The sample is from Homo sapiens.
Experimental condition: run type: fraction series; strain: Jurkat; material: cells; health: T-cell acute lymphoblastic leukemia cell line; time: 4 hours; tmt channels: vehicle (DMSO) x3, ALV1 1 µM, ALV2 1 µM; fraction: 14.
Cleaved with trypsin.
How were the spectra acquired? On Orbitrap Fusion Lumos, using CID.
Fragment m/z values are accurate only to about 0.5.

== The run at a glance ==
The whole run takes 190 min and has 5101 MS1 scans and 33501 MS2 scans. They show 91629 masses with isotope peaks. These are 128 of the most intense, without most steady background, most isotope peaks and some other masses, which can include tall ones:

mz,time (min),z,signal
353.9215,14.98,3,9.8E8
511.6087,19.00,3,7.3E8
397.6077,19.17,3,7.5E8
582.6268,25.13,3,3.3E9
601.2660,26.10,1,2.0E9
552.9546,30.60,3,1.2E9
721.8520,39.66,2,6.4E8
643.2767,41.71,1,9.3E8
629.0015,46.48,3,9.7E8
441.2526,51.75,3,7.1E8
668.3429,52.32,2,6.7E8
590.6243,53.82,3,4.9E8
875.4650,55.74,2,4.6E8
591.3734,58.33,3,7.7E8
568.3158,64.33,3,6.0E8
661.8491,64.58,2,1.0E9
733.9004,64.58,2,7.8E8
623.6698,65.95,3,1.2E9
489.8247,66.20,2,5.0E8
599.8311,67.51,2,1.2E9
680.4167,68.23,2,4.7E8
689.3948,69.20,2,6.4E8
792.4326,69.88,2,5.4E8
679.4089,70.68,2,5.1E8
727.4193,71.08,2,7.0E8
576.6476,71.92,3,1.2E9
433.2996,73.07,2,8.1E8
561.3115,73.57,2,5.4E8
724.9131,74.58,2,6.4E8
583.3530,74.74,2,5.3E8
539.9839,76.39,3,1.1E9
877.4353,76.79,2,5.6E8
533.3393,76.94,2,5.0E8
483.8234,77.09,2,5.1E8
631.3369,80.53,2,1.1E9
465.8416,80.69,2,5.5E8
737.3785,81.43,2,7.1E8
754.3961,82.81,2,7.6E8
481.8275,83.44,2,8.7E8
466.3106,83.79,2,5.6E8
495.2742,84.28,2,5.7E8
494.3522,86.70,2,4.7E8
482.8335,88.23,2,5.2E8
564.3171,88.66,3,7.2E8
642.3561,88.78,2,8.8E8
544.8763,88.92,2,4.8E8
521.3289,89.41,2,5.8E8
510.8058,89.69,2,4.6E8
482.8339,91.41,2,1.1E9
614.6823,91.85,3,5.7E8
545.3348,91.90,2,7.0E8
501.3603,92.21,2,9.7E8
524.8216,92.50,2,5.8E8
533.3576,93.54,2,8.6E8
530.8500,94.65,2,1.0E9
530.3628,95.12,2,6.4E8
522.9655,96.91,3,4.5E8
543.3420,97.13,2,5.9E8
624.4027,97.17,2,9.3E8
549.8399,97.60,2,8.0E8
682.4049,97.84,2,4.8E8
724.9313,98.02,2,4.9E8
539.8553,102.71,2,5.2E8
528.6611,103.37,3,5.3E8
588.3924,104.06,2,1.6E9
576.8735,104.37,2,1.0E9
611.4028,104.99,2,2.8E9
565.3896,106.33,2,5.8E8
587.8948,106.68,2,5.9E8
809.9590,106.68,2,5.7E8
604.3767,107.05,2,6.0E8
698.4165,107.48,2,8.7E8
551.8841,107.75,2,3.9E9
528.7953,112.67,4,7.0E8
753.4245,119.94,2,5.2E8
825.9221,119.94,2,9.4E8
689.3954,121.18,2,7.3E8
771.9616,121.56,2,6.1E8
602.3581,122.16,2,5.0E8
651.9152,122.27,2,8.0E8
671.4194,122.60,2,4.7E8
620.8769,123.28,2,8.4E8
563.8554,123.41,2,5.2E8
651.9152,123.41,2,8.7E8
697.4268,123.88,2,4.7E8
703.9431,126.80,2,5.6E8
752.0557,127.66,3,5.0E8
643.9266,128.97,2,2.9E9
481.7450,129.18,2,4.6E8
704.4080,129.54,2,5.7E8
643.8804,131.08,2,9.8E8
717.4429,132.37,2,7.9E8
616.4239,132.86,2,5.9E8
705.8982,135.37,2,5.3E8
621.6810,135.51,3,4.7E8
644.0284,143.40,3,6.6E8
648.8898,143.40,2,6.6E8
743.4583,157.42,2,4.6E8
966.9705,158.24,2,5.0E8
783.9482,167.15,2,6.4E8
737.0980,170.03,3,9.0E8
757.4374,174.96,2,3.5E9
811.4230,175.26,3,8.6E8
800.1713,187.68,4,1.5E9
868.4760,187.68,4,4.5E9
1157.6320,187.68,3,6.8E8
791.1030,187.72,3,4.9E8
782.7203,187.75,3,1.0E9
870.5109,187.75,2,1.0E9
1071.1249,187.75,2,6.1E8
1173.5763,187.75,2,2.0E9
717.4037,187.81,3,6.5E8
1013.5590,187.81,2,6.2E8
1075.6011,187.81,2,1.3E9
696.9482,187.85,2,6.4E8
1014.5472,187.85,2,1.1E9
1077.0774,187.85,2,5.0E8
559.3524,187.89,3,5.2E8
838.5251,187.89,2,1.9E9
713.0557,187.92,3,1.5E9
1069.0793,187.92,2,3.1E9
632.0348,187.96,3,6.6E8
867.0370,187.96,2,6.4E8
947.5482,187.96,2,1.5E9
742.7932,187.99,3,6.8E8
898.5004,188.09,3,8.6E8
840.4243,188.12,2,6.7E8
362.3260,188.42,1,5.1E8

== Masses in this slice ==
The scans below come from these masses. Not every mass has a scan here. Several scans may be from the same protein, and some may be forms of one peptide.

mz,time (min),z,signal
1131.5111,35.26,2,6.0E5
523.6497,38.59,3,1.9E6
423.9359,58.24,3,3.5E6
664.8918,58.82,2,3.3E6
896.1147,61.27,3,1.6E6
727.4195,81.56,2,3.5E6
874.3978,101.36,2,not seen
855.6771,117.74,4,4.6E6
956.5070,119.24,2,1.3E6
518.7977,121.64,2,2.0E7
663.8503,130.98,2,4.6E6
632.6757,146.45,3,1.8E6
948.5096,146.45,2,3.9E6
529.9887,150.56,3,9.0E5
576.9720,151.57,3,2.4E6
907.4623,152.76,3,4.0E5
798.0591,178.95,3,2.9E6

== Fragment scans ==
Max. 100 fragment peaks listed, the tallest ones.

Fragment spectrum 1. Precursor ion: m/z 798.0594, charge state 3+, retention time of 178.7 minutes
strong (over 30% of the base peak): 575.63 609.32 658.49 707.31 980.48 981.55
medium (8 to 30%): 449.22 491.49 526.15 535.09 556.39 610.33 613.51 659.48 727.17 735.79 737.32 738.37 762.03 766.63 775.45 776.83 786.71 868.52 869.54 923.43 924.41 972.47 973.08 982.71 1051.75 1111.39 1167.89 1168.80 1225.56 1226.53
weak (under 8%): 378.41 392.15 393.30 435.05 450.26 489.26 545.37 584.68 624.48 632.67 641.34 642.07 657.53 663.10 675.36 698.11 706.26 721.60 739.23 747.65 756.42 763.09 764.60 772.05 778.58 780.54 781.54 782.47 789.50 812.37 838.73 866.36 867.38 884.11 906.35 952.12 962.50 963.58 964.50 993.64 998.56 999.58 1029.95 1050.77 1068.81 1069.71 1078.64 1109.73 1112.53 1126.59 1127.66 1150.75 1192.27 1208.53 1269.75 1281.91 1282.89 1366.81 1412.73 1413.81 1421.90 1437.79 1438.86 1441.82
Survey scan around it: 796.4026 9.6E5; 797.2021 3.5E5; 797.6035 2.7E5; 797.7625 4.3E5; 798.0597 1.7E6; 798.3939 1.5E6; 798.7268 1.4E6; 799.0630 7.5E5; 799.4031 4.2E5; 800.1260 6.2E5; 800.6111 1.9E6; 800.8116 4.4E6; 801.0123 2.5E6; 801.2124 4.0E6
Peaks accounted for: 392.15 (y(3)+) | 449.22 (y(4)+) | 609.32 (y(5)+) | 737.32 (y(6)+) | 866.36 (y(7)+) | 923.43 (y(8)+) | 980.48 (y(9)+) | 1111.39 (y(10)+) | 556.39 (y(10)++) | 1225.56 (y(11)+) | 613.51 (y(11)++) | 545.37 (b(3)+) | 658.49 (b(4)+) | 981.55 (b(7)+) | 491.49 (b(7)++) | 1068.81 (b(8)+) | 535.09 (b(8)++) | 1167.89 (b(9)+) | 1281.91 (b(10)+) | 707.31 (b(11)++) | 735.79 (b(12)++) | 972.47 (b(16)++) | 906.35 (y(8)-NH3+) | 450.26 (y(4)+ M+1) | 610.33 (y(5)+ M+1) | 659.48 (b(4)+ M+1) | 738.37 (y(6)+ M+1) | 867.38 (y(7)+ M+1) | 982.71 (b(7)+ M+1) | 1112.53 (y(10)+ M+1) | 1168.80 (b(9)+ M+1) | 1226.53 (y(11)+ M+1)
Candidates, best first:
1) [+229.1629]-TDVIPLLSVNMGGEQC[+57.0215]GGC[+57.0215]R, secure, 99%
Protein: Pleckstrin homology domain-containing family M member 2 (PLEKHM2, Q8IWE5)

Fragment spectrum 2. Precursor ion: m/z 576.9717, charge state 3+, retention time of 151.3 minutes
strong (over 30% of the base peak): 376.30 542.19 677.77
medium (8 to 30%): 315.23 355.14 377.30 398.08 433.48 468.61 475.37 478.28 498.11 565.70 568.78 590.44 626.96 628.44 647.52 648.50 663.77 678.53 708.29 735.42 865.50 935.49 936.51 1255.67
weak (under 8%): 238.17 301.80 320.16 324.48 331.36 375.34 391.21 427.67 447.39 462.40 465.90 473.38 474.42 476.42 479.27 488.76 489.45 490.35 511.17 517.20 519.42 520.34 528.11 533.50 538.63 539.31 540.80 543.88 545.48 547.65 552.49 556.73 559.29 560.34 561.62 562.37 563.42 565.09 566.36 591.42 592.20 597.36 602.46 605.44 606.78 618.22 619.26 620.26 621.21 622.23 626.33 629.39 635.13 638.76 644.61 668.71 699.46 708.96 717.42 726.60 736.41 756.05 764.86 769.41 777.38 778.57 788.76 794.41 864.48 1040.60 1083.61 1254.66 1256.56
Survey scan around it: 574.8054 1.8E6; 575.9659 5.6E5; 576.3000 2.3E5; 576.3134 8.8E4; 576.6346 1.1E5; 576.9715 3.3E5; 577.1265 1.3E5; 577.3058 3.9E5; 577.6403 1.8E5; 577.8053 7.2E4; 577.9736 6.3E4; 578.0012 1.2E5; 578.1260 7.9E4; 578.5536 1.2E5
Peaks accounted for: 376.30 (y(1)+) | 433.48 (y(2)+) | 542.19 (y(9)++) | 647.52 (b(4)+) | 936.51 (b(7)+) | 677.77 (b(12)++) | 626.96 (y(11)-H2O++) | 590.44 (b(10)-H2O++) | 377.30 (y(1)+ M+1)
Candidates, best first:
1) [+229.1629]-DNTSTMGGFGVGK[+229.1629], uncertain, 50%
2) [+229.1629]-LC[+57.0215]SFQEEMVK[+229.1629], outside chance, 10%
Protein: Probable ATP-dependent RNA helicase DDX4 (DDX4, Q9NQI0), if the peptide is right

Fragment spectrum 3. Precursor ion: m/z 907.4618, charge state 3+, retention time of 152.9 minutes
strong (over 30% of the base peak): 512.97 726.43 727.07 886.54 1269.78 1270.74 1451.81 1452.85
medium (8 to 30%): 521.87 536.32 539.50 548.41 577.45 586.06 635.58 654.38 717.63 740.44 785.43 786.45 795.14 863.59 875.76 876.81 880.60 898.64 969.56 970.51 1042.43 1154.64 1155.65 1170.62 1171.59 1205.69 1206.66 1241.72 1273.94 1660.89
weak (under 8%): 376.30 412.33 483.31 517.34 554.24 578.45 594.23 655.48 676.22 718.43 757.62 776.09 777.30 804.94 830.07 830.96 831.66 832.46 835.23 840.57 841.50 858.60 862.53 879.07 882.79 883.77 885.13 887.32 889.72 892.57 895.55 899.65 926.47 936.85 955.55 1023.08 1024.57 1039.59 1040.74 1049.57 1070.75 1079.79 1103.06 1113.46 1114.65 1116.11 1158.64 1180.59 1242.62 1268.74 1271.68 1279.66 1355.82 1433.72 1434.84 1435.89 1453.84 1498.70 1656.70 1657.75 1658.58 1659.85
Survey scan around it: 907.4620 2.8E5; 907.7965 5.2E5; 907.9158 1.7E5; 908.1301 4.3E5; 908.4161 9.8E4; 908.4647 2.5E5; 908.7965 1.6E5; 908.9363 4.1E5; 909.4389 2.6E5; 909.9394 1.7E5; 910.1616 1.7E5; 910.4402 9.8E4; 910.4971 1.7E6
Peaks accounted for: 517.34 (y(4)+) | 654.38 (y(5)+) | 785.43 (y(6)+) | 898.64 (y(7)+) | 969.56 (y(8)+) | 1154.64 (y(10)+) | 1451.81 (y(13)+) | 726.43 (y(13)++) | 883.77 (y(17)++) | 577.45 (b(3)+) | 740.44 (b(4)+) | 841.50 (b(5)+) | 955.55 (b(6)+) | 1042.43 (b(7)+) | 521.87 (b(7)++) | 1113.46 (b(8)+) | 1170.62 (b(9)+) | 586.06 (b(9)++) | 1269.78 (b(10)+) | 635.58 (b(10)++) | 876.81 (b(15)++) | 1273.94 (b(22)++) | 880.60 (y(7)-H2O+) | 717.63 (y(13)-H2O++) | 1024.57 (b(7)-H2O+) | 1241.72 (a(10)+) | 578.45 (b(3)+ M+1) | 655.48 (y(5)+ M+1) | 786.45 (y(6)+ M+1) | 899.65 (y(7)+ M+1) | 970.51 (y(8)+ M+1) | 1155.65 (y(10)+ M+1) | 1171.59 (b(9)+ M+1) | 1270.74 (b(10)+ M+1)
Candidates, best first:
1) [+229.1629]-M[+15.9949]AEYTNSAGVPSLNAALMHTLQR, secure, 99%
Protein: Golgi SNAP receptor complex member 1 (GOSR1, O95249)

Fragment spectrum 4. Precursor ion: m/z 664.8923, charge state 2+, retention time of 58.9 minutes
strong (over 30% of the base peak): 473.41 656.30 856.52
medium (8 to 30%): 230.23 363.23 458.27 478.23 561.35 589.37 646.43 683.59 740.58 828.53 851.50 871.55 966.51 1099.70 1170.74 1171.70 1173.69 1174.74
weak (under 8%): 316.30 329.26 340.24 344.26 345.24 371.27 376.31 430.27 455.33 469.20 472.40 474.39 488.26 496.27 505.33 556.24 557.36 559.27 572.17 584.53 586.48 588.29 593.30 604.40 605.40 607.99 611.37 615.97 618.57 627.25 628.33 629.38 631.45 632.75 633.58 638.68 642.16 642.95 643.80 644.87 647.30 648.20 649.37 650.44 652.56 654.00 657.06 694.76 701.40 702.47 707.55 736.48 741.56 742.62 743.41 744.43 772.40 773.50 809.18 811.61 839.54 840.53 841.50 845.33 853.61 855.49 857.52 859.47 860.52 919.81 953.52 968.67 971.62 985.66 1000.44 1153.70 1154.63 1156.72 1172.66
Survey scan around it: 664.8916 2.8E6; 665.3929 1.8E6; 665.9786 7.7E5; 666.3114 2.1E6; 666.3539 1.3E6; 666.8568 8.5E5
Peaks accounted for: 376.31 (y(1)+) | 473.41 (y(2)+) | 586.48 (y(3)+) | 683.59 (y(4)+) | 740.58 (y(5)+) | 871.55 (y(6)+) | 985.66 (y(7)+) | 344.26 (b(1)+) | 458.27 (b(2)+) | 589.37 (b(3)+) | 646.43 (b(4)+) | 743.41 (b(5)+) | 856.52 (b(6)+) | 953.52 (b(7)+) | 629.38 (b(4)-NH3+) | 839.54 (b(6)-NH3+) | 316.30 (a(1)+) | 430.27 (a(2)+) | 561.35 (a(3)+) | 828.53 (a(6)+) | 656.30 (prec-H2O++) | 474.39 (y(2)+ M+1) | 647.30 (b(4)+ M+1) | 741.56 (y(5)+ M+1) | 744.43 (b(5)+ M+1) | 840.53 (b(6)-NH3+ M+1) | 857.52 (b(6)+ M+1)
Candidates, best first:
1) [+229.1629]-NNMGPIPK[+229.1629], secure, 99%
Protein: Transcriptional repressor NF-X1 (NFX1, Q12986)

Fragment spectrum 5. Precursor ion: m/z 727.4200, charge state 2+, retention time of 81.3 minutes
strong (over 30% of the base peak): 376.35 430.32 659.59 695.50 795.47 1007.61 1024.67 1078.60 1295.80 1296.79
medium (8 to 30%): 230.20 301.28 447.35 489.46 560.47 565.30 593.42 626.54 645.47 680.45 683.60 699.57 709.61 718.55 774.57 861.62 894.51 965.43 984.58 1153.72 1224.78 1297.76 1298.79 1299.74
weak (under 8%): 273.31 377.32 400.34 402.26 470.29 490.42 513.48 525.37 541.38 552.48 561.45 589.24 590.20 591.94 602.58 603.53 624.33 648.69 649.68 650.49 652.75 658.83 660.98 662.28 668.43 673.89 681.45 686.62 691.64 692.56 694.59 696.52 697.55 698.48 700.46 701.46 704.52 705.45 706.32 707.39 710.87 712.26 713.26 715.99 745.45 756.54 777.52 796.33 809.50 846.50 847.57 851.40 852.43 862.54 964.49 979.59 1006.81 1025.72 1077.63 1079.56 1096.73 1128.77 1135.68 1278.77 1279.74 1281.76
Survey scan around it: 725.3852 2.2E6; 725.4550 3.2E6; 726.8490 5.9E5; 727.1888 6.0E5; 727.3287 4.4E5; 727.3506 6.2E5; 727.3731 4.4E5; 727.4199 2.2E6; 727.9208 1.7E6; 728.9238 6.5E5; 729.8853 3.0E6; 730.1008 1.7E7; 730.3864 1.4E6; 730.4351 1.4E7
Peaks accounted for: 376.35 (y(1)+) | 447.35 (y(2)+) | 560.47 (y(3)+) | 659.59 (y(4)+) | 774.57 (y(5)+) | 861.62 (y(6)+) | 1024.67 (y(7)+) | 1153.72 (y(8)+) | 301.28 (b(1)+) | 430.32 (b(2)+) | 593.42 (b(3)+) | 680.45 (b(4)+) | 795.47 (b(5)+) | 894.51 (b(6)+) | 1007.61 (b(7)+) | 1078.60 (b(8)+) | 756.54 (y(5)-H2O+) | 1135.68 (y(8)-H2O+) | 777.52 (b(5)-H2O+) | 273.31 (a(1)+) | 402.26 (a(2)+) | 565.30 (a(3)+) | 979.59 (a(7)+) | 718.55 (prec-H2O++) | 377.32 (y(1)+ M+1) | 561.45 (y(3)+ M+1) | 681.45 (b(4)+ M+1) | 796.33 (b(5)+ M+1) | 862.54 (y(6)+ M+1) | 1025.72 (y(7)+ M+1) | 1079.56 (b(8)+ M+1)
Candidates, best first:
1) [+229.1629]-AEYSDVLAK[+229.1629], secure, 99%
Protein: Transcription factor Gibbin (AHDC1, Q5TGY3)

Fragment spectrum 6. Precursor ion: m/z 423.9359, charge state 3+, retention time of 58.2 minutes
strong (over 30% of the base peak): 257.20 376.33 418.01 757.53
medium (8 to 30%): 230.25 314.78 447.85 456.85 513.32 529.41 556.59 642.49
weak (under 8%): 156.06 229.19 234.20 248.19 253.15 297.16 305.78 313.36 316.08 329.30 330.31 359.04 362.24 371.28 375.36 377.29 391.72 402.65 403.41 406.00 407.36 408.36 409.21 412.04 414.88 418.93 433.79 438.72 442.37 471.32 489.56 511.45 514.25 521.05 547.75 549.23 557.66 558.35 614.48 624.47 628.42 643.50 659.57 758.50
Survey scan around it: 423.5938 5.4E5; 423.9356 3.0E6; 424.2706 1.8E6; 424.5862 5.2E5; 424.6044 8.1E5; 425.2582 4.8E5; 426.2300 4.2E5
Peaks accounted for: 376.33 (y(1)+) | 513.32 (y(2)+) | 257.20 (y(2)++) | 628.42 (y(3)+) | 371.28 (y(4)++) | 414.88 (y(5)++) | 471.32 (y(6)++) | 329.30 (b(1)+) | 442.37 (b(2)+) | 529.41 (b(3)+) | 642.49 (b(4)+) | 757.53 (b(5)+) | 447.85 (b(6)++) | 511.45 (b(3)-H2O+) | 624.47 (b(4)-H2O+) | 314.78 (y(3)++ or y(6)+++) | 418.01 (prec-H2O+++) | 377.29 (y(1)+ M+1) | 514.25 (y(2)+ M+1) | 643.50 (b(4)+ M+1) | 758.50 (b(5)+ M+1)
Candidates, best first:
1) [+229.1629]-VISLDHK[+229.1629], secure, 99%
Protein: Sentrin-specific protease 7 (SENP7, Q9BQF6)

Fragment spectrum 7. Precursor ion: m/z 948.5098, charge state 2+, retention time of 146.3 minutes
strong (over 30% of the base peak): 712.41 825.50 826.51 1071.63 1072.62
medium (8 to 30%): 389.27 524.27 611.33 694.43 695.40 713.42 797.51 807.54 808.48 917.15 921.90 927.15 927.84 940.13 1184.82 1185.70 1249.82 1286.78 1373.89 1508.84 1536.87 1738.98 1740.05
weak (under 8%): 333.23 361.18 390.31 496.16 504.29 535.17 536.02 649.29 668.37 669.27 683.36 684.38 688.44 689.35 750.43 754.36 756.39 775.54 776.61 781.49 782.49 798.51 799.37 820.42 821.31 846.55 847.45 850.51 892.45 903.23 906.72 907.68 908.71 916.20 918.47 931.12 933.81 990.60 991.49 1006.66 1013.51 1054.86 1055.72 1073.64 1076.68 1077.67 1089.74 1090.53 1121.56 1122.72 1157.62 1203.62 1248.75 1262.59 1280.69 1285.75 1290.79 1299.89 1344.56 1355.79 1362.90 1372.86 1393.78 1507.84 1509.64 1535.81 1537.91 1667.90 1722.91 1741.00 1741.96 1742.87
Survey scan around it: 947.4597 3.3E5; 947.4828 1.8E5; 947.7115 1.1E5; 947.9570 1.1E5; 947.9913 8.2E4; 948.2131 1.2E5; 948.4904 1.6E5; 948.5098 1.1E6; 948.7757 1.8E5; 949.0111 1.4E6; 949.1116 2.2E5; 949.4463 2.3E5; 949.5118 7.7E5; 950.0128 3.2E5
Peaks accounted for: 389.27 (y(3)+) | 504.29 (y(4)+) | 688.44 (y(6)+) | 775.54 (y(7)+) | 846.55 (y(8)+) | 1071.63 (y(10)+) | 1184.82 (y(11)+) | 1285.75 (y(12)+) | 1372.86 (y(13)+) | 1535.81 (y(14)+) | 361.18 (b(1)+) | 524.27 (b(2)+) | 611.33 (b(3)+) | 712.41 (b(4)+) | 825.50 (b(5)+) | 1121.56 (b(8)+) | 1507.84 (b(12)+) | 1355.79 (y(13)-NH3+) | 694.43 (b(4)-H2O+) | 807.54 (b(5)-H2O+) | 1262.59 (b(10)-NH3+) | 333.23 (a(1)+) | 684.38 (a(4)+) | 797.51 (a(5)+) | 390.31 (y(3)+ M+1) | 695.40 (b(4)-H2O+ M+1) | 713.42 (b(4)+ M+1)
Candidates, best first:
1) [+229.1629]-MYSTIPQASALDLTR, secure, 99%
Protein: Importin-13 (IPO13, O94829)

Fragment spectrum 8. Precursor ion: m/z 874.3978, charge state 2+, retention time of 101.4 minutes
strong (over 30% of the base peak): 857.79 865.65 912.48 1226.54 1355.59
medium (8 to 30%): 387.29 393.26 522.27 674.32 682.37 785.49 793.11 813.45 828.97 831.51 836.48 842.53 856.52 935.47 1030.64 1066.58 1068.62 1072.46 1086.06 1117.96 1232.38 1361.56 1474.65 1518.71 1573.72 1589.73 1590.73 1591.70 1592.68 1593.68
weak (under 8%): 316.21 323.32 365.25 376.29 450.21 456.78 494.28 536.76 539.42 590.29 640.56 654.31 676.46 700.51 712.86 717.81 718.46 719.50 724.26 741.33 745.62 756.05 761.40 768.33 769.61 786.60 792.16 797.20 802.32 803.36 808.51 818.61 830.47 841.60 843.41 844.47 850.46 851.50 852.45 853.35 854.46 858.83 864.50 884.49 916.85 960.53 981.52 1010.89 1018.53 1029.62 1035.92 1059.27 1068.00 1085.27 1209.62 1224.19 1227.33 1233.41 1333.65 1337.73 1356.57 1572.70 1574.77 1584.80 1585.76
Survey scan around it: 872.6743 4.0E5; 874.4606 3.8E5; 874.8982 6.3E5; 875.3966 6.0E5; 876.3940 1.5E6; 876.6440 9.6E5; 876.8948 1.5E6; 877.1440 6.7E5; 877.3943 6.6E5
Peaks accounted for: 387.29 (y(3)+) | 676.46 (y(5)+) | 836.48 (y(6)+) | 935.47 (y(7)+) | 1066.58 (y(8)+) | 1226.54 (y(9)+) | 1355.59 (y(10)+) | 393.26 (b(1)+) | 522.27 (b(2)+) | 682.37 (b(3)+) | 813.45 (b(4)+) | 912.48 (b(5)+) | 1072.46 (b(6)+) | 1232.38 (b(7)+) | 1361.56 (b(8)+) | 1474.65 (b(9)+) | 1573.72 (b(10)+) | 1209.62 (y(9)-NH3+) | 365.25 (a(1)+) | 494.28 (a(2)+) | 654.31 (a(3)+) | 785.49 (a(4)+) | 884.49 (a(5)+) | 865.65 (prec-H2O++) | 1233.41 (b(7)+ M+1) | 1356.57 (y(10)+ M+1) | 1574.77 (b(10)+ M+1)
Candidates, best first:
1) [+229.1629]-YEC[+57.0215]MVC[+57.0215]C[+57.0215]ELVR, secure, 99%
Protein: Transcriptional repressor NF-X1 (NFX1, Q12986)

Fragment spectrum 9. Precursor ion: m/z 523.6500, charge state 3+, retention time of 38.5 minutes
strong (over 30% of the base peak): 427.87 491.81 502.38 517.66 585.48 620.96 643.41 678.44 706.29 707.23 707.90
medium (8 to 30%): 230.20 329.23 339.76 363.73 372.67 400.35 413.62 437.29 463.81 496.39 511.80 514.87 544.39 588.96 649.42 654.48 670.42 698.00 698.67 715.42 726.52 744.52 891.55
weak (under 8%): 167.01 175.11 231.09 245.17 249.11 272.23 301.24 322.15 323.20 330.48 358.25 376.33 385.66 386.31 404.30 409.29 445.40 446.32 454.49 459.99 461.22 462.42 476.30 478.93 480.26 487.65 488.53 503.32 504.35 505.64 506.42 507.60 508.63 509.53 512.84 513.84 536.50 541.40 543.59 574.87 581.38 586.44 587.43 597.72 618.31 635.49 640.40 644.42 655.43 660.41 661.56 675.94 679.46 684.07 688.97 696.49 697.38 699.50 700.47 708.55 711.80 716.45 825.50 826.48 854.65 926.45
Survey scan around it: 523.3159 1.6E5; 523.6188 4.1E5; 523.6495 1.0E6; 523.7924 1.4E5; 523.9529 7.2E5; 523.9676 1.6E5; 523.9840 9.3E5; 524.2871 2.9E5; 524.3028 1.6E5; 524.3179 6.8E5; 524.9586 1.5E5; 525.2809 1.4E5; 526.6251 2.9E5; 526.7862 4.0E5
Peaks accounted for: 175.11 (y(1)+) | 618.31 (y(5)+) | 715.42 (y(6)+) | 585.48 (y(8)++) | 620.96 (y(9)++) | 329.23 (b(1)+) | 400.35 (b(2)+) | 854.65 (b(4)+) | 427.87 (b(4)++) | 588.96 (b(7)++) | 654.48 (b(8)++) | 698.00 (b(9)++) | 517.66 (prec-H2O+++) | 716.45 (y(6)+ M+1)
Candidates, best first:
1) [+229.1629]-VAPK[+229.1629]PPQMSR, probable, 95%
Protein: Stromal interaction molecule 1 (STIM1, Q13586)

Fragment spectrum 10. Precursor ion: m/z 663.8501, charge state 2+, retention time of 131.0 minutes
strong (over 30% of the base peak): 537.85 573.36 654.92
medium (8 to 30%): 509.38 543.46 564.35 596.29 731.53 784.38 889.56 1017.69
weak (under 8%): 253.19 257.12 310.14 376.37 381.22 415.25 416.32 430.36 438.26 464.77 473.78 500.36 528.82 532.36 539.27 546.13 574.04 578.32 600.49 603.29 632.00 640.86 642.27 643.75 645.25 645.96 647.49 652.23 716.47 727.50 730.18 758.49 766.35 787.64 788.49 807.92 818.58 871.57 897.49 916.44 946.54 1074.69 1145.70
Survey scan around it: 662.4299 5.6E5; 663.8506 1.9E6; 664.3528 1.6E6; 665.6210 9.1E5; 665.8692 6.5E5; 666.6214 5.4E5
Peaks accounted for: 253.19 (y(2)+) | 310.14 (y(3)+) | 381.22 (y(4)+) | 438.26 (y(5)+) | 539.27 (y(6)+) | 596.29 (y(7)+) | 784.38 (y(9)+) | 897.49 (y(10)+) | 430.36 (b(2)+) | 543.46 (b(3)+) | 600.49 (b(4)+) | 731.53 (b(5)+) | 788.49 (b(6)+) | 889.56 (b(7)+) | 946.54 (b(8)+) | 1017.69 (b(9)+) | 1074.69 (b(10)+) | 1145.70 (b(11)+) | 654.92 (prec-H2O++)
Candidates, best first:
1) [+229.1629]-SIIGMGTGAGAY, secure, 99%
Protein: Protein NDRG1 (NDRG1, Q92597)

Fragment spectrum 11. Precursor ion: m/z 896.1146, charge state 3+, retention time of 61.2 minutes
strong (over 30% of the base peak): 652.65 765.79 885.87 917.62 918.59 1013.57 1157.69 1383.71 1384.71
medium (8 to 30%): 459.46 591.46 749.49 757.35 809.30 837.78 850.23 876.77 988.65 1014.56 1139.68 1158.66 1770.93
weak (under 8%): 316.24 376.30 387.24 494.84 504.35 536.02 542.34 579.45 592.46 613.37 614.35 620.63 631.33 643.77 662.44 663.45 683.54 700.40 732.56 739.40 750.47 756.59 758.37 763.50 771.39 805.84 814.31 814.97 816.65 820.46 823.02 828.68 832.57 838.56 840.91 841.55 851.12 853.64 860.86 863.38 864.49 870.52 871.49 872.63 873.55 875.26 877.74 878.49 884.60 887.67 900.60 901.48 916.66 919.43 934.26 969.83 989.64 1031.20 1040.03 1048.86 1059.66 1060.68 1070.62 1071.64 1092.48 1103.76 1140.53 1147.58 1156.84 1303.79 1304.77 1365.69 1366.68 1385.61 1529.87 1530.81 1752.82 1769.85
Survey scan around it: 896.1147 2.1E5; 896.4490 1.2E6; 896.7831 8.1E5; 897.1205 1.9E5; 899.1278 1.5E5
Peaks accounted for: 376.30 (y(1)+) | 504.35 (y(2)+) | 591.46 (y(3)+) | 662.44 (y(4)+) | 749.49 (y(5)+) | 917.62 (y(7)+) | 459.46 (y(7)++) | 988.65 (y(8)+) | 494.84 (y(8)++) | 1059.66 (y(9)+) | 1303.79 (y(11)+) | 652.65 (y(11)++) | 1529.87 (y(13)+) | 765.79 (y(13)++) | 809.30 (y(14)++) | 837.78 (y(15)++) | 771.39 (b(5)+) | 1013.57 (b(7)+) | 1070.62 (b(8)+) | 1157.69 (b(9)+) | 1383.71 (b(11)+) | 850.23 (b(14)++) | 1769.85 (b(15)+) | 885.87 (b(15)++) | 1139.68 (b(9)-H2O+) | 1365.69 (b(11)-H2O+) | 876.77 (b(15)-H2O++) | 592.46 (y(3)+ M+1) | 663.45 (y(4)+ M+1) | 750.47 (y(5)+ M+1) | 918.59 (y(7)+ M+1) | 989.64 (y(8)+ M+1) | 1014.56 (b(7)+ M+1) | 1060.68 (y(9)+ M+1) | 1071.64 (b(8)+ M+1) | 1140.53 (b(9)-H2O+ M+1) | 1158.66 (b(9)+ M+1) | 1304.77 (y(11)+ M+1) | 1366.68 (b(11)-H2O+ M+1) | 1384.71 (b(11)+ M+1) | 1530.81 (y(13)+ M+1)
Candidates, best first:
1) [+229.1629]-GPEEEEIGSPEPM[+15.9949]AAPASASQK[+229.1629], secure, 99%
Protein: Kinesin-like protein KIF22 (KIF22, Q14807)

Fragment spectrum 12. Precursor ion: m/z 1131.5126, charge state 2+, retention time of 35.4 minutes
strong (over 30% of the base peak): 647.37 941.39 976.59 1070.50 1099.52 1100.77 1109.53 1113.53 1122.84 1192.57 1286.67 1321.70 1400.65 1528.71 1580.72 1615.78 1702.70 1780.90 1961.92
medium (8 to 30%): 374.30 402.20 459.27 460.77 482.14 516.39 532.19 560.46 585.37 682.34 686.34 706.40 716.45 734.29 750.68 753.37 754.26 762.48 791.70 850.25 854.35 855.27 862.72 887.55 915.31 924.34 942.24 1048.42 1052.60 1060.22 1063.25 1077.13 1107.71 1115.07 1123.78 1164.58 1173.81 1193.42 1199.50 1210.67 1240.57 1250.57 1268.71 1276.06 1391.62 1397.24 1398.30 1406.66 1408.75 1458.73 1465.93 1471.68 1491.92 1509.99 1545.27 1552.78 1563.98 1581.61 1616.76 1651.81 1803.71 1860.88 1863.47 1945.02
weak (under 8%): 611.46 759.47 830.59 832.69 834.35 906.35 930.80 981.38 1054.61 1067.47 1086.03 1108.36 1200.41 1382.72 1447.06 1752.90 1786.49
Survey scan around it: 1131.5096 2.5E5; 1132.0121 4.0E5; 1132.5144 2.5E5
Peaks accounted for: 611.46 (y(4)+) | 682.34 (y(5)+) | 753.37 (y(6)+) | 854.35 (y(7)+) | 941.39 (y(8)+) | 1070.50 (y(9)+) | 1199.50 (y(10)+) | 1286.67 (y(11)+) | 1400.65 (y(12)+) | 1471.68 (y(13)+) | 1528.71 (y(14)+) | 1615.78 (y(15)+) | 1702.70 (y(16)+) | 1803.71 (y(17)+) | 1860.88 (y(18)+) | 1961.92 (y(19)+) | 981.38 (y(19)++) | 402.20 (b(2)+) | 459.27 (b(3)+) | 560.46 (b(4)+) | 647.37 (b(5)+) | 976.59 (b(9)+) | 1192.57 (b(11)+) | 1321.70 (b(12)+) | 1408.75 (b(13)+) | 1580.72 (b(15)+) | 1651.81 (b(16)+) | 1780.90 (b(17)+) | 1052.60 (y(9)-H2O+) | 1382.72 (y(12)-H2O+) | 716.45 (b(6)-H2O+) | 1391.62 (b(13)-NH3+) | 374.30 (a(2)+) | 706.40 (a(6)+) | 1552.78 (a(15)+) | 1752.90 (a(17)+) | 1122.84 (prec-H2O++) | 754.26 (y(6)+ M+1) | 942.24 (y(8)+ M+1) | 1193.42 (b(11)+ M+1) | 1200.41 (y(10)+ M+1) | 1581.61 (b(15)+ M+1) | 1616.76 (y(15)+ M+1)
Candidates, best first:
1) [+229.1629]-ATGTSSGANSEESTAAEFC[+57.0215]R, secure, 99%
Protein: Stromal interaction molecule 1 (STIM1, Q13586)

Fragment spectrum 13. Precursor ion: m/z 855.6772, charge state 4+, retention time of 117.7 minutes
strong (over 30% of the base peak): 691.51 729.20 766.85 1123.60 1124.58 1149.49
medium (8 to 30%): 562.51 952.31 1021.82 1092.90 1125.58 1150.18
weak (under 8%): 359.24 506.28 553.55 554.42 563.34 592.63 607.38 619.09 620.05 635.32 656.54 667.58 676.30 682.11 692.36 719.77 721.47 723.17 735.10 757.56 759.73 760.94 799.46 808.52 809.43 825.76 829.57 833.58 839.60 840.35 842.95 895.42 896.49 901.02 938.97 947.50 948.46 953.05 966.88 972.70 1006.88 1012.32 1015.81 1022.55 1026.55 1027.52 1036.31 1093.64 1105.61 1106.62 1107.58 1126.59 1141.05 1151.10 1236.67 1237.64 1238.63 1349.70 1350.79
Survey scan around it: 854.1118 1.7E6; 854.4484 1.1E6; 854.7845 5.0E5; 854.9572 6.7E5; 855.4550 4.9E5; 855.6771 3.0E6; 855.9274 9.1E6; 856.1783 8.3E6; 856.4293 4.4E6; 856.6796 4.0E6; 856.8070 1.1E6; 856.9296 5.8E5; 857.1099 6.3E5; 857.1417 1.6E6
Peaks accounted for: 506.28 (y(4)+) | 808.52 (y(7)+) | 895.42 (y(8)+) | 1123.60 (y(10)+) | 562.51 (y(10)++) | 1236.67 (y(11)+) | 619.09 (y(11)++) | 947.50 (b(6)+) | 839.60 (b(12)++) | 952.31 (b(14)++) | 1036.31 (b(16)++) | 1092.90 (b(17)++) | 729.20 (b(17)+++) | 1149.49 (b(18)++) | 766.85 (b(18)+++) | 809.43 (y(7)+ M+1) | 896.49 (y(8)+ M+1) | 948.46 (b(6)+ M+1)
Candidates, best first:
1) [+229.1629]-ENDEDDVHQRPLPQPALLPMSSNTFPSR, secure, 99%
Protein: Lymphocyte cytosolic protein 2 (LCP2, Q13094)

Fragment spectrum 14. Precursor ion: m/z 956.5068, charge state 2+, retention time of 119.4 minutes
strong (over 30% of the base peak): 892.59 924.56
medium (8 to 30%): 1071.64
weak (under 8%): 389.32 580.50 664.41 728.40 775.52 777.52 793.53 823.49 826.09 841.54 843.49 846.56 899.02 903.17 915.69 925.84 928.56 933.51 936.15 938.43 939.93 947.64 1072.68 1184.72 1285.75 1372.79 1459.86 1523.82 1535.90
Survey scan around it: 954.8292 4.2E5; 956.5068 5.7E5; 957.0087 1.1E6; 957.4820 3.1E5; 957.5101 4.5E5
Relative to scan 7, the neutral mass is about 15.99 Da heavier. Shared peaks include scan 7's y(3)+, y(10)+ and y(14)+. Moved by the same mass: that scan's b(4)+ to 728.40, b(5)+ to 841.54, b(12)+ to 1523.82.
Peaks accounted for: 389.32 (y(3)+) | 1071.64 (y(10)+) | 1535.90 (y(14)+) | 728.40 (b(4)+) | 841.54 (b(5)+) | 938.43 (b(6)+) | 1523.82 (b(12)+) | 823.49 (b(5)-H2O+) | 947.64 (prec-H2O++) | 1072.68 (y(10)+ M+1)
Candidates, best first:
1) [+229.1629]-M[+15.9949]YSTIPQASALDLTR, probable, 90%
Protein: Importin-13 (IPO13, O94829)

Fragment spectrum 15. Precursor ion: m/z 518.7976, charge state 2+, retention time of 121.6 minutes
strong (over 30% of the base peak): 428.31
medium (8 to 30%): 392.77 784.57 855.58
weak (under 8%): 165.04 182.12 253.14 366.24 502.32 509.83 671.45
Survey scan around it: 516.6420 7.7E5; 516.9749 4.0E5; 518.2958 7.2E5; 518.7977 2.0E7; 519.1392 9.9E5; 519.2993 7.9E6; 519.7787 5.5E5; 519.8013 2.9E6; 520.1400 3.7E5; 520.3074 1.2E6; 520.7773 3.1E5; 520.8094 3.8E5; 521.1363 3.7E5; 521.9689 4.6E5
Peaks accounted for: 182.12 (y(1)+) | 253.14 (y(2)+) | 366.24 (y(3)+) | 671.45 (b(5)+) | 784.57 (b(6)+) | 855.58 (b(7)+) | 509.83 (prec-H2O++)
Candidates, best first:
1) [+229.1629]-ELAGALAY, probable, 90%
Protein: Helicase-like transcription factor (HLTF, Q14527)

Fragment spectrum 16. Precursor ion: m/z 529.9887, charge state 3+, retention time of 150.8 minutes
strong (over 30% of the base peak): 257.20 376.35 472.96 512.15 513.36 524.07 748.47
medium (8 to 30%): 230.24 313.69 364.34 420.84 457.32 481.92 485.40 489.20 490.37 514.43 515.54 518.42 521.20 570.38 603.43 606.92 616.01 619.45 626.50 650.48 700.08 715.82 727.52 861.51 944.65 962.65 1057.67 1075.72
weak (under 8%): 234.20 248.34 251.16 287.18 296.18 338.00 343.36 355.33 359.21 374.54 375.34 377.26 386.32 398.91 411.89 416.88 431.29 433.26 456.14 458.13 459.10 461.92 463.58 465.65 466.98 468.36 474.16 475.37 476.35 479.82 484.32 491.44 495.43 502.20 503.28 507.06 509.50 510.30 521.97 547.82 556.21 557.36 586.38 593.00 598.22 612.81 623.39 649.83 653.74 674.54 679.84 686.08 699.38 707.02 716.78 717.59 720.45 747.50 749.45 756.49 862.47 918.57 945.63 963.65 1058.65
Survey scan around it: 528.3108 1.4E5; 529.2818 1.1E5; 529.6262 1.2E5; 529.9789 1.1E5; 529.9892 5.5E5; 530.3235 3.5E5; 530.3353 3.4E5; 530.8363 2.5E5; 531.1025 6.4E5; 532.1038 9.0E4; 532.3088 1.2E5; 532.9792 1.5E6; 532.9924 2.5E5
Peaks accounted for: 376.35 (y(1)+) | 513.36 (y(2)+) | 257.20 (y(2)++) | 626.50 (y(3)+) | 313.69 (y(3)++) | 727.52 (y(4)+) | 364.34 (y(4)++) | 420.84 (y(5)++) | 485.40 (y(6)++) | 623.39 (y(8)++) | 343.36 (b(1)+) | 490.37 (b(2)+) | 619.45 (b(3)+) | 748.47 (b(4)+) | 861.51 (b(5)+) | 431.29 (b(5)++) | 962.65 (b(6)+) | 481.92 (b(6)++) | 1075.72 (b(7)+) | 606.92 (b(8)++) | 495.43 (y(2)-H2O+) | 472.96 (b(6)-H2O++) | 1057.67 (b(7)-H2O+) | 524.07 (prec-H2O+++) | 377.26 (y(1)+ M+1) | 491.44 (b(2)+ M+1) | 514.43 (y(2)+ M+1) | 749.45 (b(4)+ M+1) | 862.47 (b(5)+ M+1) | 963.65 (b(6)+ M+1) | 1058.65 (b(7)-H2O+ M+1)
Candidates, best first:
1) [+229.1629]-IFEELTLHK[+229.1629], secure, 99%
Protein: Kelch-like ECH-associated protein 1 (KEAP1, Q14145)

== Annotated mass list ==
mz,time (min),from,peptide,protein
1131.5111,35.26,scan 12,[+229.1629]-ATGTSSGANSEESTAAEFC[+57.0215]R,STIM1
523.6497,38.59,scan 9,[+229.1629]-VAPK[+229.1629]PPQMSR,STIM1
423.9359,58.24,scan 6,[+229.1629]-VISLDHK[+229.1629],SENP7
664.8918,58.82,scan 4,[+229.1629]-NNMGPIPK[+229.1629],NFX1
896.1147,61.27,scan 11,[+229.1629]-GPEEEEIGSPEPM[+15.9949]AAPASASQK[+229.1629],KIF22
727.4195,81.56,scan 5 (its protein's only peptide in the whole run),[+229.1629]-AEYSDVLAK[+229.1629],AHDC1 (rests on one peptide)
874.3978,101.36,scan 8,[+229.1629]-YEC[+57.0215]MVC[+57.0215]C[+57.0215]ELVR,NFX1
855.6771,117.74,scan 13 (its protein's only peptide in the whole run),[+229.1629]-ENDEDDVHQRPLPQPALLPMSSNTFPSR,LCP2 (rests on one peptide)
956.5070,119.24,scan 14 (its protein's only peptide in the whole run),[+229.1629]-M[+15.9949]YSTIPQASALDLTR,IPO13 (rests on one peptide)
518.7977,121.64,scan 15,[+229.1629]-ELAGALAY,HLTF
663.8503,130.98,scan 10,[+229.1629]-SIIGMGTGAGAY,NDRG1
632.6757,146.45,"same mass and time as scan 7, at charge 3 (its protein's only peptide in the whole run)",[+229.1629]-MYSTIPQASALDLTR,IPO13 (rests on one peptide)
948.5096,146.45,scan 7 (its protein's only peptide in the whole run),[+229.1629]-MYSTIPQASALDLTR,IPO13 (rests on one peptide)
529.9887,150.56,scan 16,[+229.1629]-IFEELTLHK[+229.1629],KEAP1
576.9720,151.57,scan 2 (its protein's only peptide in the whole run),[+229.1629]-DNTSTMGGFGVGK[+229.1629] (only a guess),"DDX4, if the peptide is right (rests on one peptide)"
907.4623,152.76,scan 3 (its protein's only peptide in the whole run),[+229.1629]-M[+15.9949]AEYTNSAGVPSLNAALMHTLQR,GOSR1 (rests on one peptide)
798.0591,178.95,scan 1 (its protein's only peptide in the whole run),[+229.1629]-TDVIPLLSVNMGGEQC[+57.0215]GGC[+57.0215]R,PLEKHM2 (rests on one peptide)

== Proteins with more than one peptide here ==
- Scans 4 and 8: 2 peptides of Transcriptional repressor NF-X1 (NFX1, Q12986). These scans cover residues 276-283 and 356-366 of its 1120 residues.
- Scans 9 and 12: 2 peptides of Stromal interaction molecule 1 (STIM1, Q13586). These scans cover residues 31-50 and 533-542 of its 685 residues.